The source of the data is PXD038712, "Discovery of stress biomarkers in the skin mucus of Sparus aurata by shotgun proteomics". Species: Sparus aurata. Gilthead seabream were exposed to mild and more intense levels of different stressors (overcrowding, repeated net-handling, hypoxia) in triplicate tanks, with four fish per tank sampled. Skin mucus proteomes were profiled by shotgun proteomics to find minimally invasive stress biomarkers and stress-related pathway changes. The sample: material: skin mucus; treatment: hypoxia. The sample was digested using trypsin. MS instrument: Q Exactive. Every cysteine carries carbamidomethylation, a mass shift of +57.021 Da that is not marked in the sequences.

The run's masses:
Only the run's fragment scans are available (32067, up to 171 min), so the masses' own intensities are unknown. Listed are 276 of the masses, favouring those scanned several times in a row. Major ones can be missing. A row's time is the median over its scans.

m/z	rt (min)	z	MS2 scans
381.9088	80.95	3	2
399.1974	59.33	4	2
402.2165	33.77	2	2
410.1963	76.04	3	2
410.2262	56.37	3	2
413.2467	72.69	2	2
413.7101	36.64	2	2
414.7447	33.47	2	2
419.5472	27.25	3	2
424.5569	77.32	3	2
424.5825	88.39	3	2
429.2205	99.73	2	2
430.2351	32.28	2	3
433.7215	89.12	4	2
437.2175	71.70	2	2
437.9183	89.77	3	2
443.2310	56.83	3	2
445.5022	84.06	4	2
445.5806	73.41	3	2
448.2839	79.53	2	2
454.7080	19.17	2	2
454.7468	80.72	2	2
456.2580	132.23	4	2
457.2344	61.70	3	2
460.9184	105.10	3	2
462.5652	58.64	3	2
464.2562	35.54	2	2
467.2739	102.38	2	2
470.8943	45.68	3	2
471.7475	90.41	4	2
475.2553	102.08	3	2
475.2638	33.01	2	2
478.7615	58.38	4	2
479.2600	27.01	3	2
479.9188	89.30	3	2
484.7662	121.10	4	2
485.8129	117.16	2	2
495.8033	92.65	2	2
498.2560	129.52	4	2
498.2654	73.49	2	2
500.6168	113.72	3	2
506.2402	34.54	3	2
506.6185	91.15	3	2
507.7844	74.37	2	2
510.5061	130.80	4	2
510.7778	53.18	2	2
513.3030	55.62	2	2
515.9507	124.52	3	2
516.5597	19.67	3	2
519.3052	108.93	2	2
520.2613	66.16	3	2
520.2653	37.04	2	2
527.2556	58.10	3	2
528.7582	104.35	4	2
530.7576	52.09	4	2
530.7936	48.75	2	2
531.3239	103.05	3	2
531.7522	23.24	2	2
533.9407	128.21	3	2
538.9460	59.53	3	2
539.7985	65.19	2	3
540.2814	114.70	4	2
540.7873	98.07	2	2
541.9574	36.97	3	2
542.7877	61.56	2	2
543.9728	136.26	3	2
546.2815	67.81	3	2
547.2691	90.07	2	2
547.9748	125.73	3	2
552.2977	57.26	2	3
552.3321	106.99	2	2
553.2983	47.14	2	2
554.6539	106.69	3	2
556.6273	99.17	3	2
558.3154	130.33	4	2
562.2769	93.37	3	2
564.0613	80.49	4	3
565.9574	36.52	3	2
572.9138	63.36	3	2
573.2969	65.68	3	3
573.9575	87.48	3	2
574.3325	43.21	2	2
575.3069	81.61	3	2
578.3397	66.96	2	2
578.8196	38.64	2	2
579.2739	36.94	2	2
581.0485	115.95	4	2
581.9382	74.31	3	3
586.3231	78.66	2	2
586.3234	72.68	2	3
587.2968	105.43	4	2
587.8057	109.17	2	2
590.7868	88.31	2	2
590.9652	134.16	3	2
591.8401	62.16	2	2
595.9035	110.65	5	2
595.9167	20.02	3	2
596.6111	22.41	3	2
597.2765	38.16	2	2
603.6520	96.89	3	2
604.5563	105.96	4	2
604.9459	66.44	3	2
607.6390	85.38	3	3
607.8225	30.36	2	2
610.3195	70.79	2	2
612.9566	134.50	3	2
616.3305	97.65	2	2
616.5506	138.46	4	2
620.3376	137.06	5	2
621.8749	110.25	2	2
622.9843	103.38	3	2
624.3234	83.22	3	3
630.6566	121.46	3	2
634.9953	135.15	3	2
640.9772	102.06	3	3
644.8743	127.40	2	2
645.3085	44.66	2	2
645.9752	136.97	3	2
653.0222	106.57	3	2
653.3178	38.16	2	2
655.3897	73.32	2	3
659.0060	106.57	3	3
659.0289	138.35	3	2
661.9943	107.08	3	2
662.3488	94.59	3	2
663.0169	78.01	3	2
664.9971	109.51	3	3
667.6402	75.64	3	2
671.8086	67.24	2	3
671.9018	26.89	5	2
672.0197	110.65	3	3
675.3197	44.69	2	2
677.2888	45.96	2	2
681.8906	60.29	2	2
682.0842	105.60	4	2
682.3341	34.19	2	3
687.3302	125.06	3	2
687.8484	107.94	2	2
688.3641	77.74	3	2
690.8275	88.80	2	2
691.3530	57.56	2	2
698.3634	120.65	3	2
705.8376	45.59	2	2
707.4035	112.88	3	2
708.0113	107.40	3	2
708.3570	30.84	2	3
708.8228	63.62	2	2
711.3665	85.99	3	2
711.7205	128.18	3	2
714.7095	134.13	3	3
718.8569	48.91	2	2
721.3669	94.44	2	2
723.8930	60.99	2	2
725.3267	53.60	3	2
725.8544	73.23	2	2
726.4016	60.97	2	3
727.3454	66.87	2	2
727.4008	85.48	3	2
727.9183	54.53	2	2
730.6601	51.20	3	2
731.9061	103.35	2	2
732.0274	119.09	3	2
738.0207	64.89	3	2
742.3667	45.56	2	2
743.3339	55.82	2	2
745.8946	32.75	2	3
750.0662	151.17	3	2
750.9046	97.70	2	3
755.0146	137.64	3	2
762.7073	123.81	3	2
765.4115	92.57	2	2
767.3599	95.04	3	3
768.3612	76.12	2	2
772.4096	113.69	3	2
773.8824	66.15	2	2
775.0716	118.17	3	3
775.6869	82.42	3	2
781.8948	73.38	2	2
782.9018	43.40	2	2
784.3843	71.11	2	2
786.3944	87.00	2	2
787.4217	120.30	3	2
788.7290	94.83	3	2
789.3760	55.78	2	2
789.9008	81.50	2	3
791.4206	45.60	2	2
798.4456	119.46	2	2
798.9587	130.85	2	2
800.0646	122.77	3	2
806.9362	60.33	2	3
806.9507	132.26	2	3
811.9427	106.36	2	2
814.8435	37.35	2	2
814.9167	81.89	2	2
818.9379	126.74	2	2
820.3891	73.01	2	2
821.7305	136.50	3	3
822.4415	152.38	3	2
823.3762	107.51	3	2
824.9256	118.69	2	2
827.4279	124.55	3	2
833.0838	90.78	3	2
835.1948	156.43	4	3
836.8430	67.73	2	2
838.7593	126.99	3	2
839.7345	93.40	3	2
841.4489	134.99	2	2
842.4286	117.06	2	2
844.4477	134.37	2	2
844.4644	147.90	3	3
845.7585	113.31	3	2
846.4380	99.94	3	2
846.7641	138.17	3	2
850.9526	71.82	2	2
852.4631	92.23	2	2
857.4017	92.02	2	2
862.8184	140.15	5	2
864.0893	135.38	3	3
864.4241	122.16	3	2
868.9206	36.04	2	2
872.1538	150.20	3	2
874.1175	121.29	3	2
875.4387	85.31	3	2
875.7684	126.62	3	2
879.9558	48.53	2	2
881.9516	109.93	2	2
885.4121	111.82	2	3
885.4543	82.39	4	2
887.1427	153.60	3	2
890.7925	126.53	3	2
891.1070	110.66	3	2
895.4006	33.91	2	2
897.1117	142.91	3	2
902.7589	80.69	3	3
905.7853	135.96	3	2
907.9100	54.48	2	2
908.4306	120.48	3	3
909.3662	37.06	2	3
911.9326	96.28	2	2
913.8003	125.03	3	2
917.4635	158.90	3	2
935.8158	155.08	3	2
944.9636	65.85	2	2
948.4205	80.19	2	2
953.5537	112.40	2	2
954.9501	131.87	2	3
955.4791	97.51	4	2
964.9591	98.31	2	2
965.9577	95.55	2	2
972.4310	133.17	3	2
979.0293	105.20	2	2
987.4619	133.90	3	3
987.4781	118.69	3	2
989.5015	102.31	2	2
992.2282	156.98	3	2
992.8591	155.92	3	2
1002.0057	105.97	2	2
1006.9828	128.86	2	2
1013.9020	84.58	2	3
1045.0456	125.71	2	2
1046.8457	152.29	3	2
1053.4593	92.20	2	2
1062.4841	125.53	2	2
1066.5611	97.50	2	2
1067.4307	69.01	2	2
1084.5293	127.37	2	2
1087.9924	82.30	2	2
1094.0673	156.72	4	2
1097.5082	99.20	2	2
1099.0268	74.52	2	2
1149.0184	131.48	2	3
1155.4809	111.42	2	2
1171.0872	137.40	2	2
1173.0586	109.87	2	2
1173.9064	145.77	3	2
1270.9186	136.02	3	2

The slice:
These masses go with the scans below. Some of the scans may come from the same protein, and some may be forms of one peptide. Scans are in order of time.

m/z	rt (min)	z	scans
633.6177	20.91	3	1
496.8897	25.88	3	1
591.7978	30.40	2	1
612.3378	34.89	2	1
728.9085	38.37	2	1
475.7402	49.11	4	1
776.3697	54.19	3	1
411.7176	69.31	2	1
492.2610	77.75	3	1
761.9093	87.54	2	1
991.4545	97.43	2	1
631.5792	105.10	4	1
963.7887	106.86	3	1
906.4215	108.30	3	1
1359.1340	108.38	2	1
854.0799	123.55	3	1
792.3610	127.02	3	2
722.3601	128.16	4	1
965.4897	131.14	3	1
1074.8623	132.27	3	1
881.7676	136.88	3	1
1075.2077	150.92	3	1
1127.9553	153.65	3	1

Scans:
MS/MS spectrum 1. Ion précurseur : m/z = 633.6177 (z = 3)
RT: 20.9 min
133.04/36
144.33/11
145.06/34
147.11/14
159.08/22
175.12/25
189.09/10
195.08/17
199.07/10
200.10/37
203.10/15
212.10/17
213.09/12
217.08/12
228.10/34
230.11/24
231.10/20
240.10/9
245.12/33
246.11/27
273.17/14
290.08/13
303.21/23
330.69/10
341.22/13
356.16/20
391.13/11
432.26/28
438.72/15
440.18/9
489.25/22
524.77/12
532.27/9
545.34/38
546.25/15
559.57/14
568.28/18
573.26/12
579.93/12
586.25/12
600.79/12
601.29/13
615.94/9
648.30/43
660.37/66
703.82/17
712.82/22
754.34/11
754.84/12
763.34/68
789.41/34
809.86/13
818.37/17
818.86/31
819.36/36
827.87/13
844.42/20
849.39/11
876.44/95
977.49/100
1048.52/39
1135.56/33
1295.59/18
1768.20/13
Ranking:
1. SGTQTECSATSEDIERK - confident, 99%
From: Si:ch211-244b2.4 (si:ch211-244b2.4, A0A671VPP2)
Peak assignments:
imm. C(cam): 133.04
b2+: 145.06
y1+: 147.11
internal GT: 159.08
internal TS: 189.09
internal SE-H2O: 199.07
internal TE-CO: 203.10
internal TQ-H2O: 212.10
internal TE-H2O: 213.09
internal SE: 217.08
b3-H2O+: 228.10
internal TQ: 230.11
internal TE: 231.10
b3+: 246.11
y4++: 273.17
internal EC: 290.08
y2+: 303.21
y5++: 330.69
b4-H2O+: 356.16
internal TEC: 391.13
y3+: 432.26
y7++: 438.72
y8++: 489.25
y9++: 524.77
y4+: 545.34
y10++: 568.28
b6-H2O+: 586.25
y11++: 648.30
y5+: 660.37
y12-H2O++: 703.82
y12++: 712.82
y13-H2O++: 754.34
y13-H2O++ 13C: 754.84
y13++: 763.34
y6+: 789.41
y14-H2O++: 818.37
y14-NH3++: 818.86
y14-NH3++ 13C: 819.36
y7+: 876.44
y8+: 977.49
y9+: 1048.52
y10+: 1135.56
y11+: 1295.59

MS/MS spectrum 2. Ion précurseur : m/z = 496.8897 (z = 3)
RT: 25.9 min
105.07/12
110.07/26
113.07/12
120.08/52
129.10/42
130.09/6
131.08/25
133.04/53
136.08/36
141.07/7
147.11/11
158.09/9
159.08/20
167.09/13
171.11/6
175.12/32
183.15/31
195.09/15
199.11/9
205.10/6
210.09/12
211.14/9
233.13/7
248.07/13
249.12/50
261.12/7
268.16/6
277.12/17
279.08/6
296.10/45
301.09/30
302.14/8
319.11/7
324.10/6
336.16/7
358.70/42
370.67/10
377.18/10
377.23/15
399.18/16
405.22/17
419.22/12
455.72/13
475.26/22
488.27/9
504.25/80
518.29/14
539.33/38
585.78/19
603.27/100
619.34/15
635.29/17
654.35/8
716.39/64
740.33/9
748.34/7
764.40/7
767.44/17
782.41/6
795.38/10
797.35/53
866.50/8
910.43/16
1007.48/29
Ranking:
1. ASCYPIGHPESDR - confident, 99%
From: Poly [ADP-ribose] polymerase (LOC115575854, A0A671XFD2)
Peak assignments:
imm. H: 110.07
a2+: 131.08
imm. C(cam): 133.04
imm. Y: 136.08
b2-H2O+: 141.07
y1-NH3+: 158.09
b2+: 159.08
internal GH-CO: 167.09
internal IG: 171.11
y1+: 175.12
internal PI-CO: 183.15
internal GH: 195.09
internal PI: 211.14
internal YP-CO: 233.13
internal SC: 248.07
internal YP: 261.12
internal PIG: 268.16
internal CY-CO: 296.10
b3-H2O+: 301.09
y5++: 302.14
b3+: 319.11
internal CY: 324.10
y6++: 370.67
y3+: 377.18
y7++: 399.18
internal PIGH: 405.22
y8++: 455.72
y9++: 504.25
y10++: 585.78
y5+: 603.27
y6+: 740.33
y7+: 797.35
y8+: 910.43
y9+: 1007.48

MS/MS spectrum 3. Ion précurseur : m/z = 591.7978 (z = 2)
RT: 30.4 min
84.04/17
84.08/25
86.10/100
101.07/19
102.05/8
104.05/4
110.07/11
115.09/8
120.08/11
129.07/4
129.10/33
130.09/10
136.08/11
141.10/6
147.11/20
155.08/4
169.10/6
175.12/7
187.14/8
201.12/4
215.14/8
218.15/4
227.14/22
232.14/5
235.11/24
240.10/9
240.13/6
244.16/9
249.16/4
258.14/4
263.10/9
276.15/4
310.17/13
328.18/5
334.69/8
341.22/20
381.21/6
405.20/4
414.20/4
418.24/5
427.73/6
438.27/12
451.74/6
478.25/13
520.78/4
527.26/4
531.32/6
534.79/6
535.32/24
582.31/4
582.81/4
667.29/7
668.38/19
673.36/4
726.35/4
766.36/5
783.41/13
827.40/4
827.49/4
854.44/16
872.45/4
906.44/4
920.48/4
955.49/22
Ranking:
1. DFQQEPPPPK - fairly confident, 90%
From: Phosphatase and actin regulator 4 (LOC115578915, A0A671UT62)
Peak assignments:
imm. E-H2O: 84.04
imm. K-NH3: 84.08
imm. Q: 101.07
imm. E: 102.05
imm. F: 120.08
y1-H2O+: 129.10
y1-NH3+: 130.09
y1+: 147.11
y2-NH3+: 227.14
a2+: 235.11
y2+: 244.16
b2+: 263.10
y3+: 341.22
y4+: 438.27
y8-H2O++: 451.74
y5+: 535.32
y8+: 920.48

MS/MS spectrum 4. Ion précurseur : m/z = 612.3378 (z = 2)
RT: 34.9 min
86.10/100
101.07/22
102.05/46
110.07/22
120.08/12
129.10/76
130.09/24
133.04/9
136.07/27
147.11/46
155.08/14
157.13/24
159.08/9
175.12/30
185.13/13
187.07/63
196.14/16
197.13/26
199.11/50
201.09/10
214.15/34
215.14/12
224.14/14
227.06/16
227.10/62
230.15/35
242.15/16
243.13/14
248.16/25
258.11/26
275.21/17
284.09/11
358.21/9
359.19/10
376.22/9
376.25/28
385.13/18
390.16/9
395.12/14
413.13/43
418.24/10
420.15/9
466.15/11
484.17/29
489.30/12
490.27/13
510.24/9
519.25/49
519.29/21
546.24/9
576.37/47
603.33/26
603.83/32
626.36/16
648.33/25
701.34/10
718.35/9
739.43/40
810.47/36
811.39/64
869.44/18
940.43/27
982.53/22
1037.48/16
Ranking:
1. QLLDQHLQTK - confident, 99%
From: Myosin tail domain-containing protein (LOC115593208, A0A671VLB5)
Peak assignments:
imm. L/I: 86.10
a1+: 101.07
imm. H: 110.07
y1-H2O+: 129.10
y1-NH3+: 130.09
y1+: 147.11
a2+: 214.15
b2-H2O+: 224.14
y2-H2O+: 230.15
b2+: 242.15
y2+: 248.16
y3-H2O+: 358.21
y3-NH3+: 359.19
y3+: 376.22
y4+: 489.30
prec-H2O++: 603.33
prec-H2O++ 13C: 603.83
y5+: 626.36
b6-NH3+: 718.35
y7+: 869.44
y8+: 982.53
Another precursor seems to contribute: LAPEYETAATR (2+), giving y1+ 175.12, b2+ 185.13, y4+ 418.24, y5+ 519.29, y6+ 648.33, y7+ 811.39, y8+ 940.43, y9+ 1037.48

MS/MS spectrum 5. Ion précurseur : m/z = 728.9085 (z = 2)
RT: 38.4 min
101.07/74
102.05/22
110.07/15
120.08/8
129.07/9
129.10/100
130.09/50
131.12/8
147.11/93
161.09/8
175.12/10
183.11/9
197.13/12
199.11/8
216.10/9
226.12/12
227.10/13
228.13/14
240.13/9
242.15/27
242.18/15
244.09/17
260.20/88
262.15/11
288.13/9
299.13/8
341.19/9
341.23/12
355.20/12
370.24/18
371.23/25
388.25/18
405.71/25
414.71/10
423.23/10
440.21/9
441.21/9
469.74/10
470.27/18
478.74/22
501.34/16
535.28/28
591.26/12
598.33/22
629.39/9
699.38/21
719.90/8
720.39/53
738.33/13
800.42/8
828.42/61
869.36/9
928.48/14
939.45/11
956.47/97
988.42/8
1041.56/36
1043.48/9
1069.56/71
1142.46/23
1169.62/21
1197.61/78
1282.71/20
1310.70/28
Ranking:
1. RAIEQTEQLQLK - confident, 99%
From: Myosin tail domain-containing protein (LOC115593208, A0A671VLB5)
Peak assignments:
imm. Q: 101.07
imm. E: 102.05
y1-H2O+: 129.10
y1-NH3+: 130.09
y1+: 147.11
internal QL: 242.15
y2-H2O+: 242.18
y2+: 260.20
b6-H2O++: 341.19
b3+: 341.23
y3-H2O+: 370.24
y3-NH3+: 371.23
y3+: 388.25
b7-H2O++: 405.71
b7++: 414.71
b8-H2O++: 469.74
b4+: 470.27
b8++: 478.74
y4+: 501.34
b9++: 535.28
b5+: 598.33
y5+: 629.39
b6+: 699.38
prec-H2O++: 719.90
prec-NH3++: 720.39
a7+: 800.42
b7+: 828.42
a8+: 928.48
b8-NH3+: 939.45
b8+: 956.47
a9+: 1041.56
b9+: 1069.56
a10+: 1169.62
b10+: 1197.61
a11+: 1282.71
b11+: 1310.70
Another precursor seems to contribute: TSQGSEMFGEEEK (2+), giving y5+ 591.26, y6+ 738.33, y7+ 869.36, y10+ 1142.46

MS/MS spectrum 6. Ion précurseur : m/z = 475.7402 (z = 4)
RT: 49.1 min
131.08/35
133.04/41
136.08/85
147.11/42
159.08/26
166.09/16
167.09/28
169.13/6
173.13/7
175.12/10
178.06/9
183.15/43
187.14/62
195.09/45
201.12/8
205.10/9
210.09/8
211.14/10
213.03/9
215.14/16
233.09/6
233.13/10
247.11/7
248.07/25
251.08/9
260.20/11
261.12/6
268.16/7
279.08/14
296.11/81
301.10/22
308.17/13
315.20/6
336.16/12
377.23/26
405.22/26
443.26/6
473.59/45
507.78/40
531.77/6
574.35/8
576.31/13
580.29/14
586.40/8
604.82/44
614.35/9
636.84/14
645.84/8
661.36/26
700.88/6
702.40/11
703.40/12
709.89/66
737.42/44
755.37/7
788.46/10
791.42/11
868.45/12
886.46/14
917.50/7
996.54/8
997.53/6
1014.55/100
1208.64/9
Compared with scan 2, the neutral mass is about 411.28 Da heavier. Recurring here: that scan's b2+. Shifted by that mass, divided by the ion's charge: that scan's y1+ to 586.40 (y5+ here), y3+ to 788.46 (y7+ here), y5+ to 1014.55 (y9+ here), y5++ to 507.78 (y9++ here), y6++ to 576.31 (y10++ here).
Ranking:
1. ASCYPIGHPESDRAVIK - confident, 99%
From: Poly [ADP-ribose] polymerase (LOC115575854, A0A671XFD2)
Peak assignments:
a2+: 131.08
imm. C(cam): 133.04
imm. Y: 136.08
y1+: 147.11
b2+: 159.08
internal GH-CO: 167.09
internal PI-CO: 183.15
internal GH: 195.09
internal PI: 211.14
internal SC: 248.07
y2+: 260.20
internal YP: 261.12
internal PIG: 268.16
b3-H2O+: 301.10
internal IGH: 308.17
internal PIGH: 405.22
y13+++: 473.59
y9++: 507.78
y10++: 576.31
y5+: 586.40
y11++: 604.82
y12++: 661.36
y13-H2O++: 700.88
y13++: 709.89
y7+: 788.46
y14++: 791.42
y8+: 917.50
y9-H2O+: 996.54
y9-NH3+: 997.53
y9+: 1014.55
y11+: 1208.64

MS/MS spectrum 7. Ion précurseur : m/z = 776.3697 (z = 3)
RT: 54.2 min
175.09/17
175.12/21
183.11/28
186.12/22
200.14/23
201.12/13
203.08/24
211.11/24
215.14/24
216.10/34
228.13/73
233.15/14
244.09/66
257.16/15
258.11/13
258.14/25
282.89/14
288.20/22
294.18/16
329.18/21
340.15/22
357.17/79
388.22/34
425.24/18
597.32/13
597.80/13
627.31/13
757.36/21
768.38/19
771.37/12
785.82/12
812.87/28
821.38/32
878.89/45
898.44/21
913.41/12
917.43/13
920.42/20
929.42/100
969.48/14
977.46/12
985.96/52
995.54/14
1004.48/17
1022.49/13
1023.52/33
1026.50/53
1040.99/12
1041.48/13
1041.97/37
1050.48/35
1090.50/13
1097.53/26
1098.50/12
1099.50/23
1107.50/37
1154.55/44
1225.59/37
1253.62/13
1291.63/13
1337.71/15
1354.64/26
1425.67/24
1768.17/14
Ranking:
1. INELTDQMEEEHRIANEQK - confident, 99%
From: Myosin tail domain-containing protein (LOC115593208, A0A671VLB5)
Peak assignments:
a2+: 200.14
b2-NH3+: 211.11
internal LT: 215.14
internal NE-CO: 216.10
b2+: 228.13
internal NE: 244.09
y2-H2O+: 257.16
internal EQ: 258.11
y2-NH3+: 258.14
a3+: 329.18
b3-NH3+: 340.15
b3+: 357.17
y10++: 627.31
y12++: 757.36
y13-NH3++: 812.87
y13++: 821.38
y14++: 878.89
y15-H2O++: 920.42
y15++: 929.42
y16-NH3++: 977.46
y16++: 985.96
y8+: 995.54
y17-H2O++: 1041.48
y17-NH3++: 1041.97
y17++: 1050.48
y18-H2O++: 1098.50
y18++: 1107.50
y10+: 1253.62

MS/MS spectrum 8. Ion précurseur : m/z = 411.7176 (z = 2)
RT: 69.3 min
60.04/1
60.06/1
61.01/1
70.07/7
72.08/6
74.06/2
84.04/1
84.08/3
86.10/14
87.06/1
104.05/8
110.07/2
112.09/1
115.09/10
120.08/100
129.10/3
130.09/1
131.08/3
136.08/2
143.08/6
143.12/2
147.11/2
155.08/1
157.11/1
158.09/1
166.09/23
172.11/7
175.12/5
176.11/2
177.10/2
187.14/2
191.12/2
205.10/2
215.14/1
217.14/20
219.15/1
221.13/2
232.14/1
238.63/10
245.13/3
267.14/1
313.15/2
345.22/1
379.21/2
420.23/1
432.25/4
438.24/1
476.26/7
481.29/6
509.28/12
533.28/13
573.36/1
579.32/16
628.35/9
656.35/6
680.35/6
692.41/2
Ranking:
1. AAFGPFGR - confident, 99%
From: Cytotoxic granule associated RNA binding protein TIA1 (tia1, A0A671XQA6)
Peak assignments:
imm. P: 70.07
imm. R-NH3: 112.09
a2+: 115.09
imm. F: 120.08
b2+: 143.08
internal GP: 155.08
y1-H2O+: 157.11
y1-NH3+: 158.09
y1+: 175.12
internal FG-CO: 177.10
internal FG: 205.10
y2+: 232.14
y4++: 238.63
internal PF: 245.13
y5++: 267.14
y3+: 379.21
y4+: 476.26
y5+: 533.28
y6+: 680.35

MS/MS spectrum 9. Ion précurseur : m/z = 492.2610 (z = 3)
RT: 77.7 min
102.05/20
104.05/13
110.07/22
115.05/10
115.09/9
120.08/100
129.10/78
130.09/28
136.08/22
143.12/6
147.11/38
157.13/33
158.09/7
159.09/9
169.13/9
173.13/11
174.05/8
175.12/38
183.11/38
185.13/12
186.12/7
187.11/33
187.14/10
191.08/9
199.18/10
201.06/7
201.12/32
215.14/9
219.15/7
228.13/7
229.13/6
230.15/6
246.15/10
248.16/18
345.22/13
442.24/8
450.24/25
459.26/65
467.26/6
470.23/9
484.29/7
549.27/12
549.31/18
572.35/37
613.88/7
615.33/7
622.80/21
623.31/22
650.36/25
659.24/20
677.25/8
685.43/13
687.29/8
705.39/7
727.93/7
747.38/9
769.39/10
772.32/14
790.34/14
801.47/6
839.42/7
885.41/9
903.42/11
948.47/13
Ranking:
1. EM[Oxidation]DREILINVAR - confident, 99%
From: Chaperonin containing TCP1, subunit 6A (zeta 1) (CCT6B, A0A671X5C7)
Peak assignments:
a1+: 102.05
imm. M: 104.05
y1-NH3+: 158.09
y1+: 175.12
y2-NH3+: 229.13
y2+: 246.15
y3+: 345.22
y4-NH3+: 442.24
y4+: 459.26
y5+: 572.35
b5-H2O+: 659.24
b5+: 677.25
y6+: 685.43
b6-H2O+: 772.32
b6+: 790.34
b7-CH4SO+: 839.42
b7-H2O+: 885.41
b7+: 903.42

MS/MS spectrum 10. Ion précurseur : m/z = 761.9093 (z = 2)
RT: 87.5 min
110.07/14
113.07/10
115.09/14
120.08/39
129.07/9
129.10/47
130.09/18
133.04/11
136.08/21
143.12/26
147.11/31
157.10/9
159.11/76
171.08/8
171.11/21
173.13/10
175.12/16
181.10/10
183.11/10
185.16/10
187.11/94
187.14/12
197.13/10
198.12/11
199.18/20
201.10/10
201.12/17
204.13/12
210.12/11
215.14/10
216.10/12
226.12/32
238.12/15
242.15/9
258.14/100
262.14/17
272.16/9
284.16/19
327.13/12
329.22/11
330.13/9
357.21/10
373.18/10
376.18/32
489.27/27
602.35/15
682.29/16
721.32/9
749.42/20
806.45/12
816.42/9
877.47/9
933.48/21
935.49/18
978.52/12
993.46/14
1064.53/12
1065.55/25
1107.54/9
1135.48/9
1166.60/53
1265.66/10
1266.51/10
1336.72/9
Ranking:
1. SVAVTSTQFLINDK - confident, 99%
From: Beta-glucuronidase (GUSB, A0A671TNR7)
Peak assignments:
imm. F: 120.08
y1-H2O+: 129.10
y1-NH3+: 130.09
internal VA-CO: 143.12
y1+: 147.11
a2+: 159.11
internal VA: 171.11
internal VT-CO: 173.13
internal VT-H2O: 183.11
b2+: 187.11
internal VT: 201.12
b3+: 258.14
y2+: 262.14
internal AVT: 272.16
a4+: 329.22
b4+: 357.21
y3+: 376.18
y4+: 489.27
y5+: 602.35
y6+: 749.42
y7+: 877.47
y8+: 978.52
y9+: 1065.55
y10+: 1166.60
y11+: 1265.66
y12+: 1336.72

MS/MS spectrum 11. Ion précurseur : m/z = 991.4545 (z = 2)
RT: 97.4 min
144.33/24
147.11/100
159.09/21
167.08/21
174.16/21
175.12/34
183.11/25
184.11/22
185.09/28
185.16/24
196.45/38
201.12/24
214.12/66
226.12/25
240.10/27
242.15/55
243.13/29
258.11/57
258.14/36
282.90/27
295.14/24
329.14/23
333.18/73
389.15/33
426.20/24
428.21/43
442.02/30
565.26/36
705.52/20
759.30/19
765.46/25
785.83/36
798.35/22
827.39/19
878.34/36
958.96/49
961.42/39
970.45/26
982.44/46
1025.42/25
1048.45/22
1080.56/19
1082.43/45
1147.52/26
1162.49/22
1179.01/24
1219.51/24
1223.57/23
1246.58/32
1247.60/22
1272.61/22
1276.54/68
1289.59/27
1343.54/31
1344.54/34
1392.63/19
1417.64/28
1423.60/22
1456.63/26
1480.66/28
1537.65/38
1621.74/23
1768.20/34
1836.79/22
Ranking:
1. EQMIEMEREIQTMGEK - fairly confident, 90%
From: Myosin tail domain-containing protein (LOC115593208, A0A671VLB5)
Peak assignments:
y1+: 147.11
b2-H2O+: 240.10
b2+: 258.11
y2-H2O+: 258.14
y3+: 333.18
b3+: 389.15
y5+: 565.26
prec-H2O++: 982.44
b10+: 1289.59
b11+: 1417.64

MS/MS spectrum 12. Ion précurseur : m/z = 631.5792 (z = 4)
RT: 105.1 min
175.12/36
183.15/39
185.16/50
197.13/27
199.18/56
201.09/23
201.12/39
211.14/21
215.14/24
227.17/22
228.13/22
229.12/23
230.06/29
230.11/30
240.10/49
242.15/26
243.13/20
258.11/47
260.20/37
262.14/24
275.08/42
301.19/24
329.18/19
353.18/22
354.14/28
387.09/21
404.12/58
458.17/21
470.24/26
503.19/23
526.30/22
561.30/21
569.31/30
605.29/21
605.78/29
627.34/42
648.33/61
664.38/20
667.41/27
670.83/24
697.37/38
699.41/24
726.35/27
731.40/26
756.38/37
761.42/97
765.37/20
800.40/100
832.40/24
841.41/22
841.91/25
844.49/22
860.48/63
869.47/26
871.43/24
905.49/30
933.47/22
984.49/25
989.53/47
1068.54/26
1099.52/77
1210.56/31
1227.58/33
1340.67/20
Ranking:
1. TAGVKPITSAEQLQDDLETHELK - confident, 99%
From: BCL2-associated athanogene 6 (BAG6, A0A671W2E7)
Peak assignments:
internal AGV: 228.13
b3+: 230.11
y2+: 260.20
a4+: 301.19
b4+: 329.18
y4+: 526.30
y10-H2O++: 605.29
y10-NH3++: 605.78
y5+: 627.34
b7+: 667.41
y11++: 670.83
y12-NH3++: 726.35
y6+: 756.38
y7+: 869.47
y8+: 984.49
y9+: 1099.52
y10-NH3+: 1210.56
y10+: 1227.58
y11+: 1340.67

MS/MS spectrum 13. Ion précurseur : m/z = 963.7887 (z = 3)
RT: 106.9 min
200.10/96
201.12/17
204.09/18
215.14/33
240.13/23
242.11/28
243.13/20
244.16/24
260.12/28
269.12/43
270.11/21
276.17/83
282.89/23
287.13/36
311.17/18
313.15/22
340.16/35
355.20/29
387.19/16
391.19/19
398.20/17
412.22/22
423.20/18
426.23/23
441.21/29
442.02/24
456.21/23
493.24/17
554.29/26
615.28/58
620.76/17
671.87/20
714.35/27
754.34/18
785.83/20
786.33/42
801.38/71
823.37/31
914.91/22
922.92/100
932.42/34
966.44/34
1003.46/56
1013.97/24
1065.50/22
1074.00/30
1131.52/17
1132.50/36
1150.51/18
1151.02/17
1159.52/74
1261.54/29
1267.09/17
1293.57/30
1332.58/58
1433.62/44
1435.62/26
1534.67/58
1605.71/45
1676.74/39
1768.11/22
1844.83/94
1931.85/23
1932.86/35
Ranking:
1. AQSATIGDTLSPAAATTAEEAMSVSHDTR - confident, 99%
From: BCL2-associated athanogene 6 (BAG6, A0A671W2E7)
Peak assignments:
b2+: 200.10
internal LS: 201.12
internal TI: 215.14
internal PAA: 240.13
internal SAT-H2O: 242.11
internal SAT: 260.12
b3-H2O+: 269.12
b3-NH3+: 270.11
y2+: 276.17
b3+: 287.13
internal PAAA: 311.17
b4-H2O+: 340.16
internal TIGD: 387.19
y3+: 391.19
internal PAAAT: 412.22
b5-H2O+: 441.21
b6-H2O+: 554.29
y5+: 615.28
y6+: 714.35
y7+: 801.38
y18++: 922.92
y8+: 932.42
y19++: 966.44
y9+: 1003.46
y20-H2O++: 1013.97
y10+: 1132.50
y23-NH3++: 1151.02
y23++: 1159.52
y11+: 1261.54
y12+: 1332.58
y13+: 1433.62
y14+: 1534.67
y15+: 1605.71
y16+: 1676.74
y18+: 1844.83
y19+: 1931.85
y19+ 13C: 1932.86

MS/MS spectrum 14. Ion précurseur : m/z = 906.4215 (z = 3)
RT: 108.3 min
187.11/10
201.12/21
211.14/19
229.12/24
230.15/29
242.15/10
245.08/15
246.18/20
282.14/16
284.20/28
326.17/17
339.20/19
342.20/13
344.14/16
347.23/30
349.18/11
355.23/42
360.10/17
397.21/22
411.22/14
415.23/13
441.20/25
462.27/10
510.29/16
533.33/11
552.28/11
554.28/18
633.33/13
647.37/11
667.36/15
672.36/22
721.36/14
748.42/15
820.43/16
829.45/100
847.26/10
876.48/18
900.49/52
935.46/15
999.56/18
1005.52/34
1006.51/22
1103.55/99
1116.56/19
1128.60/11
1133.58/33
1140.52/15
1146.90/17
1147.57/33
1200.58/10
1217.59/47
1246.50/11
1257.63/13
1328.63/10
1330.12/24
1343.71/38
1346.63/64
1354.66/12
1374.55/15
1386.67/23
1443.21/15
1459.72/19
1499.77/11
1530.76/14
Ranking:
1. LDLSVDDEDEDQPLQEQTNSVTKV - fairly confident, 90%
From: Myosin tail domain-containing protein (LOC115593208, A0A671VLB5)
Peak assignments:
a2+: 201.12
b2+: 229.12
y2+: 246.18
internal QPL: 339.20
b3+: 342.20
y3+: 347.23
internal DDE: 360.10
b4-H2O+: 411.22
b5-H2O+: 510.29
y5+: 533.33
y6+: 647.37
y12++: 672.36
y7+: 748.42
y8+: 876.48
y9+: 1005.52
y10-NH3+: 1116.56
y10+: 1133.58
b11+: 1246.50
y12+: 1343.71
b12+: 1374.55

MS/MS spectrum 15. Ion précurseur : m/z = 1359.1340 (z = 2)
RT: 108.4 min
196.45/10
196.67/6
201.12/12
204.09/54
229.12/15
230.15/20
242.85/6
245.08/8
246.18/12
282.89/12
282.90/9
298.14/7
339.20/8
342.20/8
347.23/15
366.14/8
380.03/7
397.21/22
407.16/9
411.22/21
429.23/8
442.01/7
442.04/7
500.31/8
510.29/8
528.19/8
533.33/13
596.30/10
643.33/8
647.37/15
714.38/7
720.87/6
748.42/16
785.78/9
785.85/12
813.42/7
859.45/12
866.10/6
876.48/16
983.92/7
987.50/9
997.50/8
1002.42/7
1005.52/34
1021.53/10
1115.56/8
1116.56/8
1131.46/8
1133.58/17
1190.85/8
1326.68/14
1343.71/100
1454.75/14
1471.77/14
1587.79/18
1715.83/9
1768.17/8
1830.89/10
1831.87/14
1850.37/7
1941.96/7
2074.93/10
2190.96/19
Same neutral mass as scan 14, at another charge and at about the same time. The peaks in common include scan 14's y3+, y5+, y6+, y7+, y8+, y9+, y10+ and y12+.
Ranking:
1. LDLSVDDEDEDQPLQEQTNSVTKV - confident, 99%
From: Myosin tail domain-containing protein (LOC115593208, A0A671VLB5)
Peak assignments:
a2+: 201.12
b2+: 229.12
internal TK: 230.15
internal DE: 245.08
y2+: 246.18
internal QPL: 339.20
b3+: 342.20
y3+: 347.23
b4-H2O+: 411.22
b4+: 429.23
b5-H2O+: 510.29
y5+: 533.33
internal PLQEQ: 596.30
b6+: 643.33
y6+: 647.37
y7+: 748.42
y8-NH3+: 859.45
y8+: 876.48
y9-H2O+: 987.50
b9+: 1002.42
y9+: 1005.52
y10-H2O+: 1115.56
y10-NH3+: 1116.56
b10+: 1131.46
y10+: 1133.58
y12-NH3+: 1326.68
y12+: 1343.71
y13-NH3+: 1454.75
y13+: 1471.77
y15+: 1715.83
y18+: 2074.93

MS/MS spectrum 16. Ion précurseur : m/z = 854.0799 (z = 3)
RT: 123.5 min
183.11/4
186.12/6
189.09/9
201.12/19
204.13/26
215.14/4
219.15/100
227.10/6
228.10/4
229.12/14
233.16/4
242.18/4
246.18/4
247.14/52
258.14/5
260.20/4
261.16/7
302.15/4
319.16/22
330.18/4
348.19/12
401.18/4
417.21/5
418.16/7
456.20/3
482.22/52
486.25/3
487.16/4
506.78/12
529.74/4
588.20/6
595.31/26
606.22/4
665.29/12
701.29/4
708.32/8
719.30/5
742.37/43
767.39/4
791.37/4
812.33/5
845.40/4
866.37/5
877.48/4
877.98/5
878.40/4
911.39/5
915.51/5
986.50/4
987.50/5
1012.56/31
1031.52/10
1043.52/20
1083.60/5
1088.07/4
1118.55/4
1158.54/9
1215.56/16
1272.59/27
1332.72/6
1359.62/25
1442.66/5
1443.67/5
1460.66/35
Ranking:
1. DTSSHFHVFVGDLSPEITTDDIK - fairly confident, 90%
From: a variant or close relative of Cytotoxic granule associated RNA binding protein TIA1 (tia1, A0A671XQA6)
Peak assignments:
a2+: 189.09
y2-H2O+: 242.18
y2+: 260.20
b8++: 456.20
b9++: 529.74
b12++: 665.29
b7+: 812.33
b16++: 878.40
b8+: 911.39
y9+: 1031.52
y10+: 1118.55
b13+: 1442.66
b13+ 13C: 1443.67
Another precursor seems to contribute: FVTSGGDGMIFIYDGK (2+), giving y2+ 204.13, b2+ 247.14, y3+ 319.16, b3+ 348.19, y4+ 482.22, y5+ 595.31, y6+ 742.37, y8+ 986.50, y9+ 1043.52, y10+ 1158.54, y11+ 1215.56, y12+ 1272.59, y13+ 1359.62, y14+ 1460.66

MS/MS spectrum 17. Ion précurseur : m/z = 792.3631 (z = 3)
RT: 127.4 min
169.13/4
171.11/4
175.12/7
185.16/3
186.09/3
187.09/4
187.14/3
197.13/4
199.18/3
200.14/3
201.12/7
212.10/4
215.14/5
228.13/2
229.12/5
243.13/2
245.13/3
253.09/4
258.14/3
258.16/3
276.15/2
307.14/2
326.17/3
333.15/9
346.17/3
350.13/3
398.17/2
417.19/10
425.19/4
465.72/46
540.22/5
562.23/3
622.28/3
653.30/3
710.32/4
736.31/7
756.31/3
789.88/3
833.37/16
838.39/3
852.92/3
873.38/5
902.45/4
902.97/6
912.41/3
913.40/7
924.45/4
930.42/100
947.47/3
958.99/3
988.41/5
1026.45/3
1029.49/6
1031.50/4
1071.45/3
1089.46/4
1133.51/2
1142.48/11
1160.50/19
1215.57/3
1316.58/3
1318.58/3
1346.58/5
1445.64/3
Ranking:
1. TWHDLGYDTAWVPPNCGMVR - confident, 99%
From: Poly [ADP-ribose] polymerase (LOC115575854, A0A671XFD2)
Peak assignments:
internal VP-CO: 169.13
internal LG: 171.11
y1+: 175.12
internal VP: 197.13
internal DL-CO: 201.12
internal PN: 212.10
internal DL: 229.12
internal HD: 253.09
y7++: 417.19
b3+: 425.19
y8++: 465.72
b4+: 540.22
y5+: 622.28
b5+: 653.30
b6+: 710.32
y6+: 736.31
y7+: 833.37
b7+: 873.38
y8-NH3+: 913.40
y8+: 930.42
b8+: 988.41
y9+: 1029.49
b9-H2O+: 1071.45
b9+: 1089.46
b10-H2O+: 1142.48
b10+: 1160.50
y10+: 1215.57
a11+: 1318.58
b11+: 1346.58
b12+: 1445.64

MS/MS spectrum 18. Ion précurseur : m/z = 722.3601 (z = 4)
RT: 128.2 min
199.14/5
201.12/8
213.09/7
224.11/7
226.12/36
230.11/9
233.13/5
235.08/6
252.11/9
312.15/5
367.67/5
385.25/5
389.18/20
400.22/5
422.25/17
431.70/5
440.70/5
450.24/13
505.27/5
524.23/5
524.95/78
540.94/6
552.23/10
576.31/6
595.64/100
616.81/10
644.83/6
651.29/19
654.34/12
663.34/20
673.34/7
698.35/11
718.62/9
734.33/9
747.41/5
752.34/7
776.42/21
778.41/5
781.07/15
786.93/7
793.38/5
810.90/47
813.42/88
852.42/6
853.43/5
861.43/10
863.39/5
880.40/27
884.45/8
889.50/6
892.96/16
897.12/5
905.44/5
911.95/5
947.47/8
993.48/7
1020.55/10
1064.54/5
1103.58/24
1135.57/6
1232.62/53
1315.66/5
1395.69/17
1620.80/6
Ranking:
1. GHNGWVTQIATTPQYPDMILSASRDK - confident, 99%
From: Small ribosomal subunit protein RACK1 (RACK1, A0A671VDH3)
Peak assignments:
internal VT: 201.12
internal PD: 213.09
internal HN-CO: 224.11
internal PQ: 226.12
internal TQ: 230.11
internal HN: 252.11
b7-H2O++: 367.67
internal PQY: 389.18
b8-H2O++: 431.70
b8++: 440.70
y4+: 505.27
a5+: 524.23
y14+++: 540.94
b5+: 552.23
y5+: 576.31
y11++: 616.81
b6+: 651.29
y6+: 663.34
y12++: 698.35
b7-H2O+: 734.33
b7+: 752.34
y7+: 776.42
y14++: 810.90
y15-H2O++: 852.42
y15++: 861.43
b8+: 880.40
y8+: 889.50
y16++: 911.95
y17++: 947.47
b9+: 993.48
y9+: 1020.55
y10+: 1135.57
y11+: 1232.62
y12+: 1395.69
y14+: 1620.80
Another precursor seems to contribute: VVNHPSLIQDPDVREFLEREELPR (4+), giving b2+ 199.14, y3+ 385.25, b4+ 450.24, b7+ 747.41, b10+ 1103.58, b12+ 1315.66

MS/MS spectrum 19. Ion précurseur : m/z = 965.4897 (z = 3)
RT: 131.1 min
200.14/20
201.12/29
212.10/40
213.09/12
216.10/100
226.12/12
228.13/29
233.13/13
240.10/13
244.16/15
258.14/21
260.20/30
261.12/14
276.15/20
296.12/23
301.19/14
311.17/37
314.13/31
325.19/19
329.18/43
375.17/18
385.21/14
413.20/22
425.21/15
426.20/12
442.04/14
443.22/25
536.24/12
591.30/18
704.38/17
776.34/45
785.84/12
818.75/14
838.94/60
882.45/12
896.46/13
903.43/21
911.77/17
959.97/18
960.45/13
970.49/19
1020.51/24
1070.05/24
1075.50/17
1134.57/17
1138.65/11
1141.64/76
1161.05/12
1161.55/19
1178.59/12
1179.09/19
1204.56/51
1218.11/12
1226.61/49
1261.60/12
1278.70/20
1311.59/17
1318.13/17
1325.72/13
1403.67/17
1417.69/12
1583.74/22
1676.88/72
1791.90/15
Ranking:
1. NTLNPSEVTFDPETAHPNLILSEDLK - confident, 99%
From: Tripartite motif containing 107 (trim107, A0A671XLB0)
Peak assignments:
internal LN-CO: 200.14
internal VT: 201.12
internal NP: 212.10
internal DP: 213.09
b2+: 216.10
internal LN: 228.13
y2+: 260.20
internal PSE-H2O: 296.12
a3+: 301.19
b3-H2O+: 311.17
internal PSE: 314.13
internal LNP: 325.19
b3+: 329.18
internal PSEV: 413.20
b4-H2O+: 425.21
b4-NH3+: 426.20
b4+: 443.22
internal PETAH: 536.24
y5+: 591.30
y6+: 704.38
y15++: 838.94
y16++: 896.46
y18++: 1020.51
y19++: 1070.05
y20++: 1134.57
y10+: 1141.64
y22++: 1226.61
y11+: 1278.70
b24++: 1318.13
y15+: 1676.88
y16+: 1791.90

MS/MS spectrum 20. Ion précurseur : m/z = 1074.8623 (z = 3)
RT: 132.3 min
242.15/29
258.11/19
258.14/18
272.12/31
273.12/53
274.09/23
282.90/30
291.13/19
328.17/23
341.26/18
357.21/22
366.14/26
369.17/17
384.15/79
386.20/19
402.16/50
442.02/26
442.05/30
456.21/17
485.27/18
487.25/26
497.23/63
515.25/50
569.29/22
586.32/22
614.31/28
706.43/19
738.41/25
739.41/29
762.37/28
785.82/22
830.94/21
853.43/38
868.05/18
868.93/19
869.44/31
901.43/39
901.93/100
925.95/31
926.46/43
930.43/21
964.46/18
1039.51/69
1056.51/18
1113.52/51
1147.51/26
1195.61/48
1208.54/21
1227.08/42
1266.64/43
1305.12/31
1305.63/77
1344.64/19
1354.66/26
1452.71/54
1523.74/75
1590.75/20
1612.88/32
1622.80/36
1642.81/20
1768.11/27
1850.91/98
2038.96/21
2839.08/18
Ranking:
1. ESGQLVGVDLSTGEPMVAGEAGVWDNYSVKK - fairly confident, 90%
From: Chaperonin containing TCP1, subunit 6A (zeta 1) (CCT6B, A0A671X5C7)
Peak assignments:
internal QL: 242.15
internal AGE: 258.11
internal GVD: 272.12
internal SGQ: 273.12
internal PMV: 328.17
b4-H2O+: 384.15
internal SGQL: 386.20
b4+: 402.16
a5+: 487.25
b5-H2O+: 497.23
b5+: 515.25
a6+: 586.32
b6+: 614.31
y6+: 738.41
y14++: 762.37
y7+: 853.43
y17++: 925.95
y17++ 13C: 926.46
y8+: 1039.51
y10+: 1195.61
y23++: 1227.08
y11+: 1266.64
y25++: 1305.12
y25++ 13C: 1305.63
y26++: 1354.66
y13+: 1452.71
y14+: 1523.74
y15+: 1622.80
y17+: 1850.91

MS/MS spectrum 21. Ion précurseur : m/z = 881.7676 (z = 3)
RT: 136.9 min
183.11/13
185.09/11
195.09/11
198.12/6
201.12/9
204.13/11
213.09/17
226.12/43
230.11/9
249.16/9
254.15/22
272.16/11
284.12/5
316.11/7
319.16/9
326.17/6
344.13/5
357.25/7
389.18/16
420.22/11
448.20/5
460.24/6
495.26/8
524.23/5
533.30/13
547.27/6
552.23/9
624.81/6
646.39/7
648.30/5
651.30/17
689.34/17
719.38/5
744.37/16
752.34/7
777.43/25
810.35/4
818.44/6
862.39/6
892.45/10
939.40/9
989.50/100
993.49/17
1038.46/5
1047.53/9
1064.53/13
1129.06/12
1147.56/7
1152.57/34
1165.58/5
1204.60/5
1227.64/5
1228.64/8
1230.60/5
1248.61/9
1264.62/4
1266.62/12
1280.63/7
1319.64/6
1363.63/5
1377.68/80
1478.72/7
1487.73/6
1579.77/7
Against scan 18, the neutral mass is about 243.13 Da lighter. The peaks in common include that scan's b5+, b6+, b7+ and b9+. Moved by the same mass: that scan's y6+ to 420.22 (y4+ here), y7+ to 533.30 (y5+ here), y8+ to 646.39 (y6+ here), y9+ to 777.43 (y7+ here), y10+ to 892.45 (y8+ here).
Ranking:
1. GHNGWVTQIATTPQYPDMILSASR - confident, 99%
From: Small ribosomal subunit protein RACK1 (RACK1, A0A671VDH3)
Peak assignments:
internal VT-H2O: 183.11
internal PD-CO: 185.09
b2+: 195.09
internal PQ-CO: 198.12
internal VT: 201.12
internal PD: 213.09
internal PQ: 226.12
internal TQ: 230.11
internal LSA-H2O: 254.15
internal LSA: 272.16
internal PDM: 344.13
internal PQY: 389.18
y4+: 420.22
y9++: 495.26
a5+: 524.23
y5+: 533.30
b5+: 552.23
b12-H2O++: 624.81
y6+: 646.39
b6+: 651.30
y12++: 689.34
b7+: 752.34
y7+: 777.43
b8-H2O+: 862.39
y8+: 892.45
y9+: 989.50
b9+: 993.49
b10+: 1064.53
b11-H2O+: 1147.56
y10+: 1152.57
b11+: 1165.58
b12-H2O+: 1248.61
b12+: 1266.62
y11+: 1280.63
y12+: 1377.68
y13+: 1478.72
y14+: 1579.77

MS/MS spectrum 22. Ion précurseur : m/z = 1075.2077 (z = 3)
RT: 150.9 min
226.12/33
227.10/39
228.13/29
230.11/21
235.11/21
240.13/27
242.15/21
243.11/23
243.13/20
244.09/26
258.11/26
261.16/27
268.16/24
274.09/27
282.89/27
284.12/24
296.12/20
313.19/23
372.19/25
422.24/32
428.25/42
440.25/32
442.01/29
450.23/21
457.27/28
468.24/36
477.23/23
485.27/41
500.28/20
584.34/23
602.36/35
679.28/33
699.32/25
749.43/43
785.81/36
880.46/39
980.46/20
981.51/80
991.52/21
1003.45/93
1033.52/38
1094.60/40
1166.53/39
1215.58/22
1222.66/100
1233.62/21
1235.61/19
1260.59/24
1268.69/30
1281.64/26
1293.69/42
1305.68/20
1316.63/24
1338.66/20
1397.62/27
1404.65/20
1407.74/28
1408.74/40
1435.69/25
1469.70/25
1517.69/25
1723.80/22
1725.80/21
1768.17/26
Ranking:
1. SLGNIVTGTDEQTQCVLNAGALTMFSNLLR - fairly confident, 90%
From: Importin subunit alpha (KPNA2, A0A671TQX5)
Peak assignments:
b3-H2O+: 240.13
internal GAL: 242.15
internal NAG: 243.11
internal AGAL: 313.19
b4+: 372.19
internal NIVT: 428.25
a5+: 457.27
b5-NH3+: 468.24
b5+: 485.27
b6+: 584.34
y5+: 602.36
y6+: 749.43
y7+: 880.46
y8+: 981.51
y9+: 1094.60
b12+: 1215.58
y11+: 1222.66
y12+: 1293.69
b13+: 1316.63
y13+: 1407.74
y13+ 13C: 1408.74

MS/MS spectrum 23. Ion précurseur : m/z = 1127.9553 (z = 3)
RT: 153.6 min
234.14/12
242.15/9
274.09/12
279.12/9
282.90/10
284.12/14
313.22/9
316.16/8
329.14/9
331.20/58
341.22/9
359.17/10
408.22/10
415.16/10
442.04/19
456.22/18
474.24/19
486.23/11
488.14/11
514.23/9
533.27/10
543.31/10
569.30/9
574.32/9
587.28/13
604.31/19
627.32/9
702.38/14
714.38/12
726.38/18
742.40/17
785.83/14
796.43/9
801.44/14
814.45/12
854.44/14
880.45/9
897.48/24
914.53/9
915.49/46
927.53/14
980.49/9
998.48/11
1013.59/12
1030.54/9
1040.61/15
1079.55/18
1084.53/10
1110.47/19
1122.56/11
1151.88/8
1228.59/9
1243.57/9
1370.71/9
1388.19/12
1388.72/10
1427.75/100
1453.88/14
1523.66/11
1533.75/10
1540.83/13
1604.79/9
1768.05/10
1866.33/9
Ranking:
1. QTFLNPTIPFAGTILGGLLPGEMVLVQGSVPSK - fairly confident, 90%
From: Galectin (LGALS8, A0A671U0P6)
Peak assignments:
y2+: 234.14
internal PGE: 284.12
internal PFA: 316.16
y3+: 331.20
internal LVQ: 341.22
b3-H2O+: 359.17
internal PGEM: 415.16
internal PFAGT: 474.24
internal PGEMV: 514.23
y6+: 574.32
b5-NH3+: 587.28
b5+: 604.31
internal PGEMVL: 627.32
y7+: 702.38
y14++: 714.38
y8+: 801.44
b8-H2O+: 897.48
y9+: 914.53
b8+: 915.49
y10+: 1013.59
b13-H2O+: 1370.71
b13+: 1388.72
y14+: 1427.75
y15+: 1540.83

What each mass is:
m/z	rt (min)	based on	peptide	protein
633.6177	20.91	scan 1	SGTQTECSATSEDIERK	si:ch211-244b2.4
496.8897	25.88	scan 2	ASCYPIGHPESDR	Poly [ADP-ribose] polymerase (A0A671XFD2)
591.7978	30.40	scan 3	DFQQEPPPPK	Phosphatase and actin regulator 4 (A0A671UT62)
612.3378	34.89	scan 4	QLLDQHLQTK	Myosin tail domain-containing protein (A0A671VLB5)
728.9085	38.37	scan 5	RAIEQTEQLQLK	Myosin tail domain-containing protein (A0A671VLB5)
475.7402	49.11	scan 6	ASCYPIGHPESDRAVIK	Poly [ADP-ribose] polymerase (A0A671XFD2)
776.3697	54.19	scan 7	INELTDQMEEEHRIANEQK	Myosin tail domain-containing protein (A0A671VLB5)
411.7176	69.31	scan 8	AAFGPFGR	tia1
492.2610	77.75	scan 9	EM[Oxidation]DREILINVAR	CCT6B
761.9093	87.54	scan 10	SVAVTSTQFLINDK	GUSB
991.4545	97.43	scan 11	EQMIEMEREIQTMGEK	Myosin tail domain-containing protein (A0A671VLB5)
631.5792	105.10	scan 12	TAGVKPITSAEQLQDDLETHELK	BAG6
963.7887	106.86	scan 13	AQSATIGDTLSPAAATTAEEAMSVSHDTR	BAG6
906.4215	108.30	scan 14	LDLSVDDEDEDQPLQEQTNSVTKV	Myosin tail domain-containing protein (A0A671VLB5)
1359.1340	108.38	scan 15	LDLSVDDEDEDQPLQEQTNSVTKV	Myosin tail domain-containing protein (A0A671VLB5)
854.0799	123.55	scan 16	DTSSHFHVFVGDLSPEITTDDIK	a variant or close relative of tia1
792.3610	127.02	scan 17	TWHDLGYDTAWVPPNCGMVR	Poly [ADP-ribose] polymerase (A0A671XFD2)
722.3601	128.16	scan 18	GHNGWVTQIATTPQYPDMILSASRDK	RACK1
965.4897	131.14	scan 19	NTLNPSEVTFDPETAHPNLILSEDLK	trim107
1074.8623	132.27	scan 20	ESGQLVGVDLSTGEPMVAGEAGVWDNYSVKK	CCT6B
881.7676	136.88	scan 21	GHNGWVTQIATTPQYPDMILSASR	RACK1
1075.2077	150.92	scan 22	SLGNIVTGTDEQTQCVLNAGALTMFSNLLR	KPNA2
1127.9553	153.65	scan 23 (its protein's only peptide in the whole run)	QTFLNPTIPFAGTILGGLLPGEMVLVQGSVPSK	LGALS8 (rests on one peptide)

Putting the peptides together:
- Scans 2, 6 and 17: 3 peptides of Poly [ADP-ribose] polymerase (LOC115575854, A0A671XFD2). These scans cover residues 70-86 and 107-126 of its 157 residues.
- Scans 4, 5, 7, 11, 14 and 15: 5 peptides of Myosin tail domain-containing protein (LOC115593208, A0A671VLB5). These scans cover residues 647-662, 893-904, 981-999, 1047-1056 and 1072-1095 of its 1095 residues.
- Scans 8 and 16: 2 peptides of Cytotoxic granule associated RNA binding protein TIA1 (tia1, A0A671XQA6) or of its close relatives.
- Scans 9 and 20: 2 peptides of Chaperonin containing TCP1, subunit 6A (zeta 1) (CCT6B, A0A671X5C7). These scans cover residues 155-166 and 485-515 of its 544 residues.
- Scans 12 and 13: 2 peptides of BCL2-associated athanogene 6 (BAG6, A0A671W2E7). These scans cover residues 1030-1058 and 1166-1188 of its 1225 residues.
- Scans 18 and 21: 2 peptides of Small ribosomal subunit protein RACK1 (RACK1, A0A671VDH3). These scans cover residues 13-38 of its 317 residues.